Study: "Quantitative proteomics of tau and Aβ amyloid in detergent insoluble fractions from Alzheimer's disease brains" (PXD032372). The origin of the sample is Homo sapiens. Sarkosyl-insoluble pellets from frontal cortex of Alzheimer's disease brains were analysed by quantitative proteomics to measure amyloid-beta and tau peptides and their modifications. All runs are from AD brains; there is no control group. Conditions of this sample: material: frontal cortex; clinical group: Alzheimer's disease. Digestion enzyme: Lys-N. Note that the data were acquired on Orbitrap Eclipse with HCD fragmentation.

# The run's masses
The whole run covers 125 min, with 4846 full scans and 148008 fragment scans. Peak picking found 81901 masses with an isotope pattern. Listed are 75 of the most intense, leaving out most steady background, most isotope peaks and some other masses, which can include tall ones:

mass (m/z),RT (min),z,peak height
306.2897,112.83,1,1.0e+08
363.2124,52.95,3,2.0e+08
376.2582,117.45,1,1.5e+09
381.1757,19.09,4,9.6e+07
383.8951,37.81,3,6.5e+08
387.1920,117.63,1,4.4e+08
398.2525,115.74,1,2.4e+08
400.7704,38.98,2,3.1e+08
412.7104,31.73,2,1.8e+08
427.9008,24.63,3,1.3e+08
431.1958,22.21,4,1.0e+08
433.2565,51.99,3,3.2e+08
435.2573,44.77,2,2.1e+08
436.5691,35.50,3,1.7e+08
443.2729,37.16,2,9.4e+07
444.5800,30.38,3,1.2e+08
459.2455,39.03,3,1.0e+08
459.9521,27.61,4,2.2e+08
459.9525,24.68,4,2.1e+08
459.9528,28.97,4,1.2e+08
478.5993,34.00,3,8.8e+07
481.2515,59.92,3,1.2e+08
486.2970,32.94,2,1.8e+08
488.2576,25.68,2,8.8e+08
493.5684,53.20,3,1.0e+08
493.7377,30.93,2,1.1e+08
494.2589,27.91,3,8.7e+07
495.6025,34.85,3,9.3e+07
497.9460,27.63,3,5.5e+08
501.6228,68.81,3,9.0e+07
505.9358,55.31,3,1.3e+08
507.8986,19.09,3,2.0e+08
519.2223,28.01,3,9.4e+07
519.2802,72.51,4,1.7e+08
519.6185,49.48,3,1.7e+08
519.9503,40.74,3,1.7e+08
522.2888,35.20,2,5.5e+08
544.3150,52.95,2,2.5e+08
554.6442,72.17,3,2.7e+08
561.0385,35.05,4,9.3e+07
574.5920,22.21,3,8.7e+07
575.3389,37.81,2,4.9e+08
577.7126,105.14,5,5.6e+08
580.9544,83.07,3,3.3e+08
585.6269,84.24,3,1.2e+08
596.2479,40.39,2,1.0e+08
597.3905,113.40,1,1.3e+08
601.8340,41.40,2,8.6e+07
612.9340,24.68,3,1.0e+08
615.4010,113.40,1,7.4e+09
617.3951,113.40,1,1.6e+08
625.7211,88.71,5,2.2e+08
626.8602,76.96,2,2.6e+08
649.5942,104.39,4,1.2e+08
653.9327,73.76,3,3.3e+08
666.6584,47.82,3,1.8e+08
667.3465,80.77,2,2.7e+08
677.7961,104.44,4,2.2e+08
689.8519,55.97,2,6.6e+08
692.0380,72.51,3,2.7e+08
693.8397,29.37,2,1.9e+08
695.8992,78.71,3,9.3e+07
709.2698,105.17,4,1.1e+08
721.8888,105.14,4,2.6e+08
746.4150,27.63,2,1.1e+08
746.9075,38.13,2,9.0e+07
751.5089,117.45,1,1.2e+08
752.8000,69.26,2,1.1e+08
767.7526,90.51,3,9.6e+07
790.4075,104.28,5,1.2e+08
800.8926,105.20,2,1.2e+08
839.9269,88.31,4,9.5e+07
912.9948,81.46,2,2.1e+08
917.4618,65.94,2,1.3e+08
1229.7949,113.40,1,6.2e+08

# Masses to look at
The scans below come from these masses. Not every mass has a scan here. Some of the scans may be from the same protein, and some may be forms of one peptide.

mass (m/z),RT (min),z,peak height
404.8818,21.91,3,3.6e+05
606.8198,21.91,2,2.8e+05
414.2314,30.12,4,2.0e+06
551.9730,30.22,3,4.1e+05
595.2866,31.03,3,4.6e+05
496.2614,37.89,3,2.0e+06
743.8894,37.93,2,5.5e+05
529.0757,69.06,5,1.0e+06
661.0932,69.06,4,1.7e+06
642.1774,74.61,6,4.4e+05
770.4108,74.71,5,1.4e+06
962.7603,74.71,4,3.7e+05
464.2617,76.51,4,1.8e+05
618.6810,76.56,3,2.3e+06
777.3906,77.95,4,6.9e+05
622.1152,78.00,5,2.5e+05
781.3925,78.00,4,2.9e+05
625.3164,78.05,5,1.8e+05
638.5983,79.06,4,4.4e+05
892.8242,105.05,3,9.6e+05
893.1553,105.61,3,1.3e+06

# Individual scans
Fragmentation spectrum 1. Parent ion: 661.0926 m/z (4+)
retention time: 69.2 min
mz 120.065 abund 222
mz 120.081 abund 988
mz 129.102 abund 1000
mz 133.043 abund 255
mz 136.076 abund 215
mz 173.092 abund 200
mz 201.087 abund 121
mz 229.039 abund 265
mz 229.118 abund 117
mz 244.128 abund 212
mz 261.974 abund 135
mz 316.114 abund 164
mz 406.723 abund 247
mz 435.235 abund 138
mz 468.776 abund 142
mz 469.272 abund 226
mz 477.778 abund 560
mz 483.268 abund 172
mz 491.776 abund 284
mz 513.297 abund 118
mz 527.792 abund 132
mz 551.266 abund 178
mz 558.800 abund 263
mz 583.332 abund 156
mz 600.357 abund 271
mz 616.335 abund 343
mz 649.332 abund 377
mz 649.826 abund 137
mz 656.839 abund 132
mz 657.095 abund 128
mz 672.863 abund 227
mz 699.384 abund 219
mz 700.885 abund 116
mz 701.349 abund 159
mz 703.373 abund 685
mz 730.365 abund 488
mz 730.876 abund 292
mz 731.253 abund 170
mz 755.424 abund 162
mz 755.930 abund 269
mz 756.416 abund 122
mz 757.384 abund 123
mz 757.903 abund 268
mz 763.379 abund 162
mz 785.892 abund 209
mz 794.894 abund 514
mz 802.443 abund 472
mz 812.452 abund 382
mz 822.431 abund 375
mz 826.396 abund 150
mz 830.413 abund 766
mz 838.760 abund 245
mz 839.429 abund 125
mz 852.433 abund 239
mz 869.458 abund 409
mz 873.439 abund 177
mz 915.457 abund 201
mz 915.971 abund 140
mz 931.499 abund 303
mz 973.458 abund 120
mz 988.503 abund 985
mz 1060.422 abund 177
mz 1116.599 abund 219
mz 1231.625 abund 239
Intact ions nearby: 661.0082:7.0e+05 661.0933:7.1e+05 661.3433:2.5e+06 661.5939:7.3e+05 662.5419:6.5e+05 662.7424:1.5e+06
Peak labels: [(616.335, "y5"), (703.373, "y6"), (802.443, "y7"), (931.499, "y8"), (988.503, "y9"), (1116.599, "y10"), (558.800, "y10++"), (1231.625, "y11"), (672.863, "y12++"), (730.365, "y13++"), (794.894, "y14++"), (830.413, "y15++"), (915.457, "y17++"), (600.357, "b5"), (812.452, "b7"), (406.723, "b7++"), (869.458, "b8"), (435.235, "b8++"), (491.776, "b9++"), (649.332, "b12++"), (763.379, "b14++"), (785.892, "y14-H2O++"), (583.332, "b5-NH3"), (852.433, "b8-NH3"), (483.268, "b9-NH3++"), (656.839, "parent-NH3++++"), (173.092, "int AE-CO"), (201.087, "int AE"), (229.118, "int DI"), (244.128, "int DK"), (316.114, "int AED"), (120.081, "F immonium"), (657.095, "parent-NH3++++ isotope")]
Candidate: KARPFPDGLAEDIDKGEVSARQEL (firm)

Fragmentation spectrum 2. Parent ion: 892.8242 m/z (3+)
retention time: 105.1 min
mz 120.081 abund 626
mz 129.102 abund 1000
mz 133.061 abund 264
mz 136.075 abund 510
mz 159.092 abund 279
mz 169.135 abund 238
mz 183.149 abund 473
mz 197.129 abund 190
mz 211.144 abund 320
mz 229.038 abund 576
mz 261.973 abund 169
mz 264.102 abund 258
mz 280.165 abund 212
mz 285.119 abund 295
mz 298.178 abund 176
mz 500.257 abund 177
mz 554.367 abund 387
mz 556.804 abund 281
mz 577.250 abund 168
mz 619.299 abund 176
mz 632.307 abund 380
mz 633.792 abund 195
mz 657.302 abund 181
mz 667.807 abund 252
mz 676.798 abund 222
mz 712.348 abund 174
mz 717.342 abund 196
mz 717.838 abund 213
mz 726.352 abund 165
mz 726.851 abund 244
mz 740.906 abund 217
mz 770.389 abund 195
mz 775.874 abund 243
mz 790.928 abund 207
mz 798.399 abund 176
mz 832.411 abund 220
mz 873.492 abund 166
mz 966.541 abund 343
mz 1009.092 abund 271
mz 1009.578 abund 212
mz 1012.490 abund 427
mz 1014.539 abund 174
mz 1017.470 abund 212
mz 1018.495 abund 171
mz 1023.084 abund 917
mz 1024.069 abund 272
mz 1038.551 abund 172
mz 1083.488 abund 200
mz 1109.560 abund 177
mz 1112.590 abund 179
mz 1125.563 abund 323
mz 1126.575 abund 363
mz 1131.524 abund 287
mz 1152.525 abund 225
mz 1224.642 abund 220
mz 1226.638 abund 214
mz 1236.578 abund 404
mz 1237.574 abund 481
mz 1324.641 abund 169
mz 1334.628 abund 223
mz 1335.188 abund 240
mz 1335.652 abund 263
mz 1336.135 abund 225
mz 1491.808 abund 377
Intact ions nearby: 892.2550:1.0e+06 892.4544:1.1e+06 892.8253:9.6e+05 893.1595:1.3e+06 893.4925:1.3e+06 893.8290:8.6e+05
Peak labels: [(133.061, "y1"), (264.102, "y2"), (632.307, "y6"), (554.367, "b6"), (873.492, "b17++"), (966.541, "b18++"), (1023.084, "b19++"), (159.092, "W immonium")]
Candidate: KAAAVLPVLDLAQRQNGWLPISAMN (good)
Likely interfering peptide: KRMPC[Carbamidomethyl]AEDYLSVVLNQLC[Carbamidomethyl]VLHE/3 at m/z 892.11, with y2 285.119, y5 657.302, y6 770.389, y8 1012.490, y10 1224.642

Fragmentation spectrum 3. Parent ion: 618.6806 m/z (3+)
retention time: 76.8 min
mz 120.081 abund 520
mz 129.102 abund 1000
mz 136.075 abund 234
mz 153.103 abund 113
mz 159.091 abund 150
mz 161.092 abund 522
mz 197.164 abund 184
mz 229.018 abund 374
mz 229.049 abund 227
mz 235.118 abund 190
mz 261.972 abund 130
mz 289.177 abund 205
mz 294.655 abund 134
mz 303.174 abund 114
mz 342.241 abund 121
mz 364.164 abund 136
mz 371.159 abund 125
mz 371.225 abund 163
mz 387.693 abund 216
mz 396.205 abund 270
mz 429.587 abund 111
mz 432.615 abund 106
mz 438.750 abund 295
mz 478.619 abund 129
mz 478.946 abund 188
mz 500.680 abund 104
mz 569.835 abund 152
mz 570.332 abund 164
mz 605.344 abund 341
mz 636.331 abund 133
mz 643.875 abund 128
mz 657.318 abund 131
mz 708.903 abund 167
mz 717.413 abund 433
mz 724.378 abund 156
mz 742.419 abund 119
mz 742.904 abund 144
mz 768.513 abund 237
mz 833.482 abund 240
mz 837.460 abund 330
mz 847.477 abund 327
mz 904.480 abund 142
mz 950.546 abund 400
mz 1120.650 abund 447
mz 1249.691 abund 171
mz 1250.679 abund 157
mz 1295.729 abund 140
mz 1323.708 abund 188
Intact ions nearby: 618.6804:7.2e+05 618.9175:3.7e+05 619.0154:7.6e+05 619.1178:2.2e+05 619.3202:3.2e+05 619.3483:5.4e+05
Peak labels: [(161.092, "y2"), (724.378, "y6"), (837.460, "y7"), (950.546, "y8"), (1120.650, "y10"), (1249.691, "y11"), (371.225, "b3"), (605.344, "b5"), (303.174, "b5++"), (396.205, "b7++"), (904.480, "b8"), (643.875, "b11++"), (717.413, "b12++"), (847.477, "b14++"), (387.693, "b7-NH3++"), (708.903, "b12-NH3++"), (235.118, "int PH"), (120.081, "F immonium"), (136.075, "Y immonium")]
Candidate: KLEPHEGLLLRFPYAA (firm)

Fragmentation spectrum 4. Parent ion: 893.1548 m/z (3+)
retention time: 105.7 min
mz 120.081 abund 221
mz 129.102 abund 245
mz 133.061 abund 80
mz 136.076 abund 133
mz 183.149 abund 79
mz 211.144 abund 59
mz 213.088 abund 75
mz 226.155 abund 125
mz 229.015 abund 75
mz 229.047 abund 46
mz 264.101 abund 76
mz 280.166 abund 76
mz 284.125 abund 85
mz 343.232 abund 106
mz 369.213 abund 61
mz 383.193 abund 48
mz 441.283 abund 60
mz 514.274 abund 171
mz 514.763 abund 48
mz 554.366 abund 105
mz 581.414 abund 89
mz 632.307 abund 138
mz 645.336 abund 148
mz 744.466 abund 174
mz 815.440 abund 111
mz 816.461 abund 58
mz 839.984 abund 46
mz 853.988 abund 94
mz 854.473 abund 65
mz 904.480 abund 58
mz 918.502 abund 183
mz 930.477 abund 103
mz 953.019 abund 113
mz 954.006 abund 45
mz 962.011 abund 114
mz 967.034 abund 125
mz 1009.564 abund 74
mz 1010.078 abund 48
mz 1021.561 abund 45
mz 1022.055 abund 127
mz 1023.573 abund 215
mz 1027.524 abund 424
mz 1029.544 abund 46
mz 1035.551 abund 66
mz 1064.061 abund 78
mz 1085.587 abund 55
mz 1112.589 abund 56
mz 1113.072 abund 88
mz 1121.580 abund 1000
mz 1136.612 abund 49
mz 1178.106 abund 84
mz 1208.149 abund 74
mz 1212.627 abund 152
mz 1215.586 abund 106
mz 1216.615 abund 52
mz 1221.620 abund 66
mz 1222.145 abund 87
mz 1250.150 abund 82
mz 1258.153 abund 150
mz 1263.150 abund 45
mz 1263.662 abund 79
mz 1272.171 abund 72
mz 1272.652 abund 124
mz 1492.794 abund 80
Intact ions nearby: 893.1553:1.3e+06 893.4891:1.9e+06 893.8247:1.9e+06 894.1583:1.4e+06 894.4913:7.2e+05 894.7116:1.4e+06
Compared with scan 2, this peptide measures about 0.99 Da heavier. Recurring here: that scan's b6, y1, y2 and y6. Shifted by that mass, divided by the ion's charge: that scan's b18++ to 967.034, b19++ to 1023.573.
Peak labels: [(133.061, "y1"), (264.101, "y2"), (632.307, "y6"), (441.283, "b5"), (554.366, "b6"), (967.034, "b18++"), (1023.573, "b19++")]
Candidate: KAAAVLPVLDLAQRQN[Deamidated]GWLPISAMN (good)

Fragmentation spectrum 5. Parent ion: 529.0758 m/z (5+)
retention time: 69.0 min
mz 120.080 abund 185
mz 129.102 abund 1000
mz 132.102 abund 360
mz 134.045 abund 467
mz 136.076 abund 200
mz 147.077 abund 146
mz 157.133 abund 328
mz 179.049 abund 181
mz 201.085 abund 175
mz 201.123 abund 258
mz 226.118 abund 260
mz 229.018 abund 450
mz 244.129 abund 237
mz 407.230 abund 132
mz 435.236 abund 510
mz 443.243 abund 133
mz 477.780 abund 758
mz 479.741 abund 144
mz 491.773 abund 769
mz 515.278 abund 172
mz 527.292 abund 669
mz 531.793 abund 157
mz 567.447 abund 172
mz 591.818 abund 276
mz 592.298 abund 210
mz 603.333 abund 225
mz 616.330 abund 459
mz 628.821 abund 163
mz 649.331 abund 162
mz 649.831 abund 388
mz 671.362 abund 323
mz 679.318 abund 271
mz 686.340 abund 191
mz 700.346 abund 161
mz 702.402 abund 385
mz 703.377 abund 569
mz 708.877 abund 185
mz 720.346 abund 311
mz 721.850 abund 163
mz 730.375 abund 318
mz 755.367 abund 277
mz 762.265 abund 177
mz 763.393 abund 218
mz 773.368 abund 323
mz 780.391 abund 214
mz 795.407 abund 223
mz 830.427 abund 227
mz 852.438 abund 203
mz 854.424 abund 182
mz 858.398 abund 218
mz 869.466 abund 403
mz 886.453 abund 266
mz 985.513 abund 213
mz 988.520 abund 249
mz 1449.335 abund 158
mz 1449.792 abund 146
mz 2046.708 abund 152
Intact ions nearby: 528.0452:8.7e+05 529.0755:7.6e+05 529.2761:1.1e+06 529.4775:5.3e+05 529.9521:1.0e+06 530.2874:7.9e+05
Same neutral mass as scan 1, at another charge and at about the same time. The peaks in common include scan 1's b9++, b12++, b14++, y5, y6, y9, y13++ and y15++.
Peak labels: [(132.102, "y1"), (616.330, "y5"), (703.377, "y6"), (988.520, "y9"), (730.375, "y13++"), (830.427, "y15++"), (869.466, "b8"), (435.236, "b8++"), (491.773, "b9++"), (527.292, "b10++"), (591.818, "b11++"), (649.331, "b12++"), (763.393, "b14++"), (686.340, "y6-NH3"), (721.850, "y13-NH3++"), (795.407, "b7-NH3"), (852.438, "b8-NH3"), (120.080, "F immonium")]
Candidate: KARPFPDGLAEDIDKGEVSARQEL (good)
Likely interfering peptide: KDIEEASLVKVELD/3 at m/z 529.95, with y1 134.045, b2 244.129, y5 603.333, y6 702.402, b7 773.368, b8 886.453

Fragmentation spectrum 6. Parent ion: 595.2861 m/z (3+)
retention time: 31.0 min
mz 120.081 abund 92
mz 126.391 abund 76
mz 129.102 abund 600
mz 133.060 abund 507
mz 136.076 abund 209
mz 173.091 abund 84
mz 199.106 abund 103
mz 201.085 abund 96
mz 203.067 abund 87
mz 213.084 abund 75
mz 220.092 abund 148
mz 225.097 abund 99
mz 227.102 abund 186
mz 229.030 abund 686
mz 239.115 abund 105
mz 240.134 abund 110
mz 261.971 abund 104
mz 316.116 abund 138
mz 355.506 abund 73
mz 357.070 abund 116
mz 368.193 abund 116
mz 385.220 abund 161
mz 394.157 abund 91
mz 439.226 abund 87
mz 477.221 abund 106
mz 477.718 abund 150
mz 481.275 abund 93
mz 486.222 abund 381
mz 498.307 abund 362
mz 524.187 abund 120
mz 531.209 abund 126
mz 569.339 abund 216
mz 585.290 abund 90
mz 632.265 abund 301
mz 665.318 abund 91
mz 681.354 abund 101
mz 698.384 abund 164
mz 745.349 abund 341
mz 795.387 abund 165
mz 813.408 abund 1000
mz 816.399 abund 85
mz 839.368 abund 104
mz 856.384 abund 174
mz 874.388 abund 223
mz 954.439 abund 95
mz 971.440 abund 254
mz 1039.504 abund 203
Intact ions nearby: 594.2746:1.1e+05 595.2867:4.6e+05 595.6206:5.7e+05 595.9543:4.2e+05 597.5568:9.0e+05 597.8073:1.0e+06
Peak labels: [(133.060, "y1"), (220.092, "y2"), (394.157, "y4"), (531.209, "y5"), (632.265, "y6"), (745.349, "y7"), (874.388, "y8"), (971.440, "y9"), (486.222, "y9++"), (385.220, "b3"), (498.307, "b4"), (569.339, "b5"), (698.384, "b6"), (813.408, "b7"), (1039.504, "b9"), (203.067, "y2-NH3"), (856.384, "y8-H2O"), (477.221, "y9-H2O++"), (477.718, "y9-NH3++"), (240.134, "b2-NH3"), (120.081, "b2-H2O++"), (368.193, "b3-NH3"), (481.275, "b4-NH3"), (681.354, "b6-NH3"), (795.387, "b7-H2O"), (173.091, "int AE-CO"), (199.106, "int PE-CO"), (201.085, "int AE"), (225.097, "int HS"), (227.102, "int PE"), (239.115, "int TH"), (439.226, "int LTHS")]
Candidate: KQQIAEDPELTHSSSN (firm)

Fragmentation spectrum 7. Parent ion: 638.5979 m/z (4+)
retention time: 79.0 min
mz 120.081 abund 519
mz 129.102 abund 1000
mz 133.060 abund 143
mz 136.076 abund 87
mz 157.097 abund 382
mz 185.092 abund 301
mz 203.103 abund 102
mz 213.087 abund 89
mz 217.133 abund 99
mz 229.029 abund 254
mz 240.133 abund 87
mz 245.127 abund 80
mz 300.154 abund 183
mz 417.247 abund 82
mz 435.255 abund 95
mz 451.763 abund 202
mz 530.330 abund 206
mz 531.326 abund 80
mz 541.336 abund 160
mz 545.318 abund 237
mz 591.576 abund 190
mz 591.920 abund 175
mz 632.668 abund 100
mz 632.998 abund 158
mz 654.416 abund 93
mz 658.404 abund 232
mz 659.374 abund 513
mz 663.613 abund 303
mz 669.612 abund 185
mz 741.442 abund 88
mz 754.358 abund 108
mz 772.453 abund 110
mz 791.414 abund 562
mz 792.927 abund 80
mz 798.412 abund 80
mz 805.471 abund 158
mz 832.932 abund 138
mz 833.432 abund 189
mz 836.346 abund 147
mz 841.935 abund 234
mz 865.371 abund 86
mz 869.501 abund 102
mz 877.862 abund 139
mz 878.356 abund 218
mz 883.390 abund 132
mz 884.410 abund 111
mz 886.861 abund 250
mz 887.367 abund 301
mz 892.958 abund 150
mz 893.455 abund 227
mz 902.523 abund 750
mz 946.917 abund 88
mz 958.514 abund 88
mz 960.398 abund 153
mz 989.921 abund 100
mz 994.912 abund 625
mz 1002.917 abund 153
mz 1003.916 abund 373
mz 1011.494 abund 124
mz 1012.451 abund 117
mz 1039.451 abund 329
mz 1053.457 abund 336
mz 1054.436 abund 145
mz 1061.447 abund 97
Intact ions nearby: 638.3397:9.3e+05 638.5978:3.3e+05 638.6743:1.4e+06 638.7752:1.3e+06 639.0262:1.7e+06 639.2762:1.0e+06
Peak labels: [(417.247, "y3"), (530.330, "y4"), (659.374, "y5"), (772.453, "y6"), (869.501, "y7"), (435.255, "y7++"), (791.414, "y14++"), (541.336, "b5"), (654.416, "b6"), (741.442, "b7"), (798.412, "b15++"), (841.935, "b16++"), (832.932, "b16-H2O++"), (833.432, "b16-NH3++")]
Candidate: KADLLLSTQPGREEGSPLELERL (good)
Likely interfering peptide: KSNYNFEKPFLWLAR/3 at m/z 638.34, with y4 545.318, y5 658.404, y6 805.471, b7 883.390, y7 902.523

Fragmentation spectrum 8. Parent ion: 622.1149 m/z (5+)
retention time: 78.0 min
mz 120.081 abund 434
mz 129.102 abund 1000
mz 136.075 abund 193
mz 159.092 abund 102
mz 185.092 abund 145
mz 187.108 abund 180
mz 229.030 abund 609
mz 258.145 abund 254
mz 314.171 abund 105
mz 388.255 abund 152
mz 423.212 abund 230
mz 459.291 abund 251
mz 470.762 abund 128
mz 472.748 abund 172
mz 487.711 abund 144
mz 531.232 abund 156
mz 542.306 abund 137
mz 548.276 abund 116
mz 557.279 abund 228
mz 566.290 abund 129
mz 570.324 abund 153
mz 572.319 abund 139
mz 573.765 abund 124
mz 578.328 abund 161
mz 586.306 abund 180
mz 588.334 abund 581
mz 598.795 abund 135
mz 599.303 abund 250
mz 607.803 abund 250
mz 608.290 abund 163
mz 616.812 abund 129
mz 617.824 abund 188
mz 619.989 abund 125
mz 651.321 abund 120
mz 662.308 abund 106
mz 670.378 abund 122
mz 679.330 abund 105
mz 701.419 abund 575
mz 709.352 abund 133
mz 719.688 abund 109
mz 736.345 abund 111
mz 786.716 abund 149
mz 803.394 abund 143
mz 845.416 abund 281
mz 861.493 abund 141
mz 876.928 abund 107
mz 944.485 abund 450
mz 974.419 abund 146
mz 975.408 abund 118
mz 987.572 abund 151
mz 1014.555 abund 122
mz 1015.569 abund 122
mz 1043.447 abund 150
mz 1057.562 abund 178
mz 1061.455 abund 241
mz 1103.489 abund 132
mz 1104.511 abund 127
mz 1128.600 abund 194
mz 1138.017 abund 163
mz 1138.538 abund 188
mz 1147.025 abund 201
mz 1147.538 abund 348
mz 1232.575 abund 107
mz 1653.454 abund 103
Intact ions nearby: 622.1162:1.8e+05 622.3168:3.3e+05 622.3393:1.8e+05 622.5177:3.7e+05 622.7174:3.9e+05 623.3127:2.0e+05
Peak labels: [(388.255, "y3"), (459.291, "y4"), (588.334, "y5"), (701.419, "y6"), (542.306, "b4"), (670.378, "b5"), (566.290, "b9++"), (616.812, "b10++"), (1147.025, "b19++"), (129.102, "y1-H2O"), (258.145, "y2-NH3"), (570.324, "y5-H2O"), (557.279, "b9-H2O++"), (607.803, "b10-H2O++"), (608.290, "b10-NH3++"), (736.345, "b12-H2O++"), (1138.017, "b19-H2O++"), (314.171, "int LEA"), (136.075, "Y immonium")]
Candidate: KYHIQVC[Carbamidomethyl]TTTPC[Carbamidomethyl]MLRNSDSILEAIQK (good)

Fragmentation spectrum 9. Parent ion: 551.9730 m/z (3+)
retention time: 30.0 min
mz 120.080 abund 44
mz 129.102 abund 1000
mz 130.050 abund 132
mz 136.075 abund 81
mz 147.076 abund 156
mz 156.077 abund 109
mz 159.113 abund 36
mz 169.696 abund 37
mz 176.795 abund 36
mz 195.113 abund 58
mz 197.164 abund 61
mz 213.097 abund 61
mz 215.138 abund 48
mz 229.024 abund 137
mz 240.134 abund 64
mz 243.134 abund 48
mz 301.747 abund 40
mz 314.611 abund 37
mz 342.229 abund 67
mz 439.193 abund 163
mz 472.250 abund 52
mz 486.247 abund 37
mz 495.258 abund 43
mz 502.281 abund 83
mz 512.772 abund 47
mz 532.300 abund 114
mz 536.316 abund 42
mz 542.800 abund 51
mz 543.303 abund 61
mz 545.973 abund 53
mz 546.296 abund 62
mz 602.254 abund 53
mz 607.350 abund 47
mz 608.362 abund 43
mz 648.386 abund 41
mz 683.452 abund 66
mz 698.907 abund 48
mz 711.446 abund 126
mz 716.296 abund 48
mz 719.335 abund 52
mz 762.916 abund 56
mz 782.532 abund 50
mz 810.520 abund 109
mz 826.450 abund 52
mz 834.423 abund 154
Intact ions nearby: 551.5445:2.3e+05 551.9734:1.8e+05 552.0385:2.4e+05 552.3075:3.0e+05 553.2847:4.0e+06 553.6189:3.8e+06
Peak labels: [(156.077, "y1"), (213.097, "y2"), (439.193, "y4"), (602.254, "y5"), (716.296, "y6"), (711.446, "b6"), (810.520, "b7"), (608.362, "b10++"), (683.452, "a6"), (545.973, "parent-H2O+++"), (546.296, "parent-NH3+++"), (136.075, "Y immonium")]
Candidate: KRIEAIVKNYPEGH (firm)

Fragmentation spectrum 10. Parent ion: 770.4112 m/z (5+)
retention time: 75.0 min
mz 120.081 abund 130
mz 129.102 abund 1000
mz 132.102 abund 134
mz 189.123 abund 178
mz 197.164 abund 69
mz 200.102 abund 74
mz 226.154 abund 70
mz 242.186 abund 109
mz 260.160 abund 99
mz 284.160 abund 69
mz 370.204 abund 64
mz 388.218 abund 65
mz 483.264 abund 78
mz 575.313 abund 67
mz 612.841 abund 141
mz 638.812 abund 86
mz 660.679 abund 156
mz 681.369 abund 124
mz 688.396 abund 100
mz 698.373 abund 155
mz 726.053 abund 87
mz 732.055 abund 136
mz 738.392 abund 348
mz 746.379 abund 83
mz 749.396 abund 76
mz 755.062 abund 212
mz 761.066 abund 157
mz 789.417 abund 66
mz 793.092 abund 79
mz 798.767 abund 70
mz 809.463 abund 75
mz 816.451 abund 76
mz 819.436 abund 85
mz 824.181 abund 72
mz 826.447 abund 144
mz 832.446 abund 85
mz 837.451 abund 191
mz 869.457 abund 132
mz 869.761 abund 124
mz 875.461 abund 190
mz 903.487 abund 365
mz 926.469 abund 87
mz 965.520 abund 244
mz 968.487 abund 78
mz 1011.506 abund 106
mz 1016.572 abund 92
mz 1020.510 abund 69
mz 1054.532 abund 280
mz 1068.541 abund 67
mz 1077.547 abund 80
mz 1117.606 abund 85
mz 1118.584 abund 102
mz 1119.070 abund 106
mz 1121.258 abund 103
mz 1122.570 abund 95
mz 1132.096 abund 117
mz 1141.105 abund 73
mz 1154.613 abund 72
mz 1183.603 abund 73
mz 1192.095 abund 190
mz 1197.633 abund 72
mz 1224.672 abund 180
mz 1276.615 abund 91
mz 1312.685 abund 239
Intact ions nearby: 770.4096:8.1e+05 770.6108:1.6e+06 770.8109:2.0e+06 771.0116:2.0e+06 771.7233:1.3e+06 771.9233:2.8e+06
Peak labels: [(132.102, "y1"), (189.123, "y2"), (260.160, "y3"), (388.218, "y4"), (1224.672, "y13"), (612.841, "y13++"), (242.186, "b2"), (660.679, "b19+++"), (698.373, "b20+++"), (732.055, "b21+++"), (1141.105, "b22++"), (761.066, "b22+++"), (1197.633, "b23++"), (798.767, "b23+++"), (832.446, "b24+++"), (1312.685, "b25++"), (875.461, "b25+++"), (1121.258, "b33+++"), (819.436, "y17-NH3++"), (869.457, "y18-H2O++"), (1132.096, "b22-H2O++"), (120.081, "F immonium")]
Candidate: KIPKPGPRSGRFSC[Carbamidomethyl]EPAGGLTSLTEPPKGPGFGVQAGL (good)

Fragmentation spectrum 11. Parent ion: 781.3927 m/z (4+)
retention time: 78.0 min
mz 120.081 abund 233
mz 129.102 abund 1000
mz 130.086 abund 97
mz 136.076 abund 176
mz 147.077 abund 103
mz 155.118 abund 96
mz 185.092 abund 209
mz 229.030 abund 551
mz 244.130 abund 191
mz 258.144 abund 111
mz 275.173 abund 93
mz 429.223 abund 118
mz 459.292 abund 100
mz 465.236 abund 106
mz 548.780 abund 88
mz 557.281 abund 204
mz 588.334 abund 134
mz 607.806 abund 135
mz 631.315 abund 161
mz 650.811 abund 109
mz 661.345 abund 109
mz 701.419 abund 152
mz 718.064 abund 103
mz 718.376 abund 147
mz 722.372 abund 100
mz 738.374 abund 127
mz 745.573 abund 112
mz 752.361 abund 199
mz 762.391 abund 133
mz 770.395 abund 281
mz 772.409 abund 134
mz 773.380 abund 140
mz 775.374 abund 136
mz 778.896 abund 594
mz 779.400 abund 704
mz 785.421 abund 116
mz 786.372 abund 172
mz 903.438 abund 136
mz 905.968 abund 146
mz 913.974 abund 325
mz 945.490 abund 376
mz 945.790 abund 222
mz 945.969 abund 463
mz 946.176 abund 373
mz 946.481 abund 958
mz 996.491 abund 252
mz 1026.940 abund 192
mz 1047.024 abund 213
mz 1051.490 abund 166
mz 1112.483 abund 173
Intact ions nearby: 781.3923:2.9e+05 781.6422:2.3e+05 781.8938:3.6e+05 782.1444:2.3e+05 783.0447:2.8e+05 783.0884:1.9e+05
Against scan 8, the neutral mass is about 16.00 Da heavier. The peaks in common include scan 8's y4, y5 and y6.
Peak labels: [(275.173, "y2"), (459.292, "y4"), (588.334, "y5"), (701.419, "y6"), (945.969, "y16++"), (996.491, "y17++"), (1047.024, "y18++"), (429.223, "b3"), (465.236, "b7++"), (129.102, "y1-H2O"), (130.086, "y1-NH3"), (258.144, "y2-NH3"), (913.974, "y16-CH4SO++"), (557.281, "b9-H2O++"), (607.806, "b10-H2O++"), (136.076, "Y immonium")]
Candidate: KYHIQVC[Carbamidomethyl]TTTPC[Carbamidomethyl]M[Oxidation]LRNSDSILEAIQK (good)

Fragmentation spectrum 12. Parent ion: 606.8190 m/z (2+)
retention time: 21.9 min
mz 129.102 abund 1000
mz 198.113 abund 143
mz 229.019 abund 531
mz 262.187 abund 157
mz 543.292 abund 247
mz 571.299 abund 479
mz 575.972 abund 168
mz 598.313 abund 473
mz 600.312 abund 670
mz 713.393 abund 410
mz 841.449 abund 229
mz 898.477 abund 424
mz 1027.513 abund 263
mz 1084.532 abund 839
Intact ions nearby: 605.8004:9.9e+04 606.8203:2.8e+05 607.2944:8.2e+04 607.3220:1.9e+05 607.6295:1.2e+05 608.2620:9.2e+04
Peak labels: [(543.292, "y5"), (600.312, "y6"), (713.393, "y7"), (841.449, "y8"), (898.477, "y9"), (1027.513, "y10"), (1084.532, "y11"), (598.313, "parent-NH3++")]
Candidate: KGEGQLGPAERA (firm)

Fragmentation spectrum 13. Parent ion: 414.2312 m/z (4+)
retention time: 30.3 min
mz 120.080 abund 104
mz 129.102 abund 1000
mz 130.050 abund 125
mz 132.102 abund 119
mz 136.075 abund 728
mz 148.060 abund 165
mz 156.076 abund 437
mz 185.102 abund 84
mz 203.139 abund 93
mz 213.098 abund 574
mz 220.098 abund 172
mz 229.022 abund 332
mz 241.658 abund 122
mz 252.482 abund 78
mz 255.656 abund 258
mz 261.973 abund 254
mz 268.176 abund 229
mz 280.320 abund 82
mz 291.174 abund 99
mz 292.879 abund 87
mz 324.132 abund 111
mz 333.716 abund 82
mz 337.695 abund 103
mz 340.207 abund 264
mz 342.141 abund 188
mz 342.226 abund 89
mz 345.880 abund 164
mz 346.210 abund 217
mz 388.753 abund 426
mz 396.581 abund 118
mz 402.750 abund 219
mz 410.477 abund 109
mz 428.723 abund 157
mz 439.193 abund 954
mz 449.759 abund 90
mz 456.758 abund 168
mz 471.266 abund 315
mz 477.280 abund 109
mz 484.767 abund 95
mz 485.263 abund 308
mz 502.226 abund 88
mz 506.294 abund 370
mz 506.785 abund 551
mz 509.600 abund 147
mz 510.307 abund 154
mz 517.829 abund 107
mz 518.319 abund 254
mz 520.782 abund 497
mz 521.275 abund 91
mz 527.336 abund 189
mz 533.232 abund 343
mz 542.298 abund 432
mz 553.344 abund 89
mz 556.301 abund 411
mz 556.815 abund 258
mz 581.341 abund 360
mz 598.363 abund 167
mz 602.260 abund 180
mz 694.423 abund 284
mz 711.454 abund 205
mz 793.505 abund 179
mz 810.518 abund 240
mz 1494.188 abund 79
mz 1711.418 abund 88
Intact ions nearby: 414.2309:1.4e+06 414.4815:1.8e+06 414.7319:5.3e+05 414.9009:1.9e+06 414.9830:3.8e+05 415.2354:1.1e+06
The same neutral mass as scan 9, in a different charge state and at about the same time. Shared peaks include scan 9's b6, b7, y1, y2, y4 and y5.
Peak labels: [(156.076, "y1"), (213.098, "y2"), (342.141, "y3"), (439.193, "y4"), (220.098, "y4++"), (602.260, "y5"), (527.336, "b4"), (598.363, "b5"), (711.454, "b6"), (810.518, "b7"), (324.132, "y3-H2O"), (268.176, "b2-NH3"), (510.307, "b4-NH3"), (255.656, "b4-NH3++"), (581.341, "b5-NH3"), (291.174, "b5-NH3++"), (694.423, "b6-NH3"), (793.505, "b7-NH3"), (517.829, "b9-H2O++"), (518.319, "b9-NH3++"), (136.075, "Y immonium")]
Candidate: KRIEAIVKNYPEGH (firm)

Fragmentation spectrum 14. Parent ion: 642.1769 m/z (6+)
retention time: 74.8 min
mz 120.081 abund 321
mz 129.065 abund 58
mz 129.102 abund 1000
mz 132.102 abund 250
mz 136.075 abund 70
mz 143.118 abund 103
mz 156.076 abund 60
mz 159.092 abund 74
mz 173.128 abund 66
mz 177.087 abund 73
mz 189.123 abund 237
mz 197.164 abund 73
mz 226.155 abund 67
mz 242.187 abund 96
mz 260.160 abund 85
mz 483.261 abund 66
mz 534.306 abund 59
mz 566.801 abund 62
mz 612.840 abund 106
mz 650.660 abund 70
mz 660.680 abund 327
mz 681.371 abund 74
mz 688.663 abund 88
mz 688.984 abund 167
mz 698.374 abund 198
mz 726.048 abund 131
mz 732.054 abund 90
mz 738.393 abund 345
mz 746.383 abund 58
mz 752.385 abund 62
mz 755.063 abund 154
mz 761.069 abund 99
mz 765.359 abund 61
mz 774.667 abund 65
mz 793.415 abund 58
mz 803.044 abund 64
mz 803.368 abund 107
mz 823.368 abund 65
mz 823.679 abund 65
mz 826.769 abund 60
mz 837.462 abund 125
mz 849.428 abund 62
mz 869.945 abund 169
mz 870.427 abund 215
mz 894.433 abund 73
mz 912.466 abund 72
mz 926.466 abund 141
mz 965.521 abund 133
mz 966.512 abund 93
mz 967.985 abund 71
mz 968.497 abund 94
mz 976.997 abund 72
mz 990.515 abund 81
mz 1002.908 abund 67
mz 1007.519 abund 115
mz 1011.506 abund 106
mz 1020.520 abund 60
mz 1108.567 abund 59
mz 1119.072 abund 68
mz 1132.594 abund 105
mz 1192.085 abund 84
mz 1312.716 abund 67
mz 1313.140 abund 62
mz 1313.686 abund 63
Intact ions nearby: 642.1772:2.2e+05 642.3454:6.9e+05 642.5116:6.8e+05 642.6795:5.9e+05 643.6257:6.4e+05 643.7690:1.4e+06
Same neutral mass as scan 10, at another charge and at about the same time. Recurring here: scan 10's b19+++, b20+++, b21+++, b22+++, y1, y2, y3 and y13++.
Peak labels: [(132.102, "y1"), (189.123, "y2"), (260.160, "y3"), (612.840, "y13++"), (242.187, "b2"), (990.515, "b19++"), (660.680, "b19+++"), (698.374, "b20+++"), (732.054, "b21+++"), (761.069, "b22+++"), (869.945, "y18-NH3++"), (1132.594, "b22-NH3++"), (534.306, "int PPKGPG"), (120.081, "F immonium")]
Candidate: KIPKPGPRSGRFSC[Carbamidomethyl]EPAGGLTSLTEPPKGPGFGVQAGL (tentative)

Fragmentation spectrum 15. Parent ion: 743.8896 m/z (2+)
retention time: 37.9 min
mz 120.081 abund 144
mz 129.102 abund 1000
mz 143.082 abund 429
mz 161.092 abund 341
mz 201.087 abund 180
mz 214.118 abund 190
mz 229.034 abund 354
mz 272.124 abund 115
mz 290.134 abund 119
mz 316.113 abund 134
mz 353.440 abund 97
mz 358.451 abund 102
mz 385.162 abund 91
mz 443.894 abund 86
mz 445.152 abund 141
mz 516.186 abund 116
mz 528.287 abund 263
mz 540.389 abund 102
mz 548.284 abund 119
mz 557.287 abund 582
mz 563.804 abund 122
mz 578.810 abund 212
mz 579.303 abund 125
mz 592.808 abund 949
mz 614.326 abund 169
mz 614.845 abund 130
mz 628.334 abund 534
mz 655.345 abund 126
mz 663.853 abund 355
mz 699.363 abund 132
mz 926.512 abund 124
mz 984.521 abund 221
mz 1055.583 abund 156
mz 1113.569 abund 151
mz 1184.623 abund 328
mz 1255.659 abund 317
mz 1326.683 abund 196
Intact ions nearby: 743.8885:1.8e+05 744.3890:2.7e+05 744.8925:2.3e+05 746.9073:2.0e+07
Peak labels: [(161.092, "y2"), (540.389, "b5"), (984.521, "b9"), (1113.569, "b10"), (557.287, "b10++"), (1184.623, "b11"), (592.808, "b11++"), (1255.659, "b12"), (628.334, "b12++"), (1326.683, "b13"), (663.853, "b13++"), (699.363, "b14++"), (143.082, "y2-H2O"), (214.118, "y3-H2O"), (548.284, "b10-H2O++"), (655.345, "b13-NH3++"), (201.087, "int AE"), (272.124, "int AEA"), (316.113, "int AED"), (445.152, "int AEDE")]
Candidate: KIKVAEDEAEAAAAA (firm)

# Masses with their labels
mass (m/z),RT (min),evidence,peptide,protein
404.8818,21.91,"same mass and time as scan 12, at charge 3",KGEGQLGPAERA,EEF2
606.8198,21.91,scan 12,KGEGQLGPAERA,EEF2
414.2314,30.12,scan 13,KRIEAIVKNYPEGH,NDUFV2
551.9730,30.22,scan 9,KRIEAIVKNYPEGH,NDUFV2
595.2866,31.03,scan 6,KQQIAEDPELTHSSSN,RAB23
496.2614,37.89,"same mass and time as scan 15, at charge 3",KIKVAEDEAEAAAAA,SLC3A2
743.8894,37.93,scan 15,KIKVAEDEAEAAAAA,SLC3A2
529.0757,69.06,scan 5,KARPFPDGLAEDIDKGEVSARQEL,EEF2
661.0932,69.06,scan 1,KARPFPDGLAEDIDKGEVSARQEL,EEF2
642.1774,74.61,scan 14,KIPKPGPRSGRFSC[Carbamidomethyl]EPAGGLTSLTEPPKGPGFGVQAGL (uncertain),"NDUFV2, if the peptide is right"
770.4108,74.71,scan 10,KIPKPGPRSGRFSC[Carbamidomethyl]EPAGGLTSLTEPPKGPGFGVQAGL,NDUFV2
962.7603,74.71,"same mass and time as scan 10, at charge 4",KIPKPGPRSGRFSC[Carbamidomethyl]EPAGGLTSLTEPPKGPGFGVQAGL,NDUFV2
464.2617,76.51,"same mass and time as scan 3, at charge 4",KLEPHEGLLLRFPYAA,SLC3A2
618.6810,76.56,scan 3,KLEPHEGLLLRFPYAA,SLC3A2
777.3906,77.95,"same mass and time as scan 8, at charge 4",KYHIQVC[Carbamidomethyl]TTTPC[Carbamidomethyl]MLRNSDSILEAIQK,NDUFV2
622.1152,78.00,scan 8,KYHIQVC[Carbamidomethyl]TTTPC[Carbamidomethyl]MLRNSDSILEAIQK,NDUFV2
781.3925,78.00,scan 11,KYHIQVC[Carbamidomethyl]TTTPC[Carbamidomethyl]M[Oxidation]LRNSDSILEAIQK,NDUFV2
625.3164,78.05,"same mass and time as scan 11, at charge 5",KYHIQVC[Carbamidomethyl]TTTPC[Carbamidomethyl]M[Oxidation]LRNSDSILEAIQK,NDUFV2
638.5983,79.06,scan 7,KADLLLSTQPGREEGSPLELERL,SLC3A2
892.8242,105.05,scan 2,KAAAVLPVLDLAQRQNGWLPISAMN,NDUFV2
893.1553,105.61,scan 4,KAAAVLPVLDLAQRQN[Deamidated]GWLPISAMN,NDUFV2

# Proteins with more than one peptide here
- Scans 1, 5 and 12: 2 peptides of Elongation factor 2 (EEF2, P13639). These scans cover residues 239-250 and 605-628 of its 858 residues.
- Scans 2, 4, 8, 9, 10, 11 and 13: 4 peptides of NADH dehydrogenase [ubiquinone] flavoprotein 2, mitochondrial (NDUFV2, P19404). These scans cover residues 61-99, 129-154 and 212-249 of its 249 residues. Scan 14 may belong here too.
- Scans 3, 7 and 15: 3 peptides of Amino acid transporter heavy chain SLC3A2 (SLC3A2, P08195). These scans cover residues 145-159 and 592-630 of its 630 residues.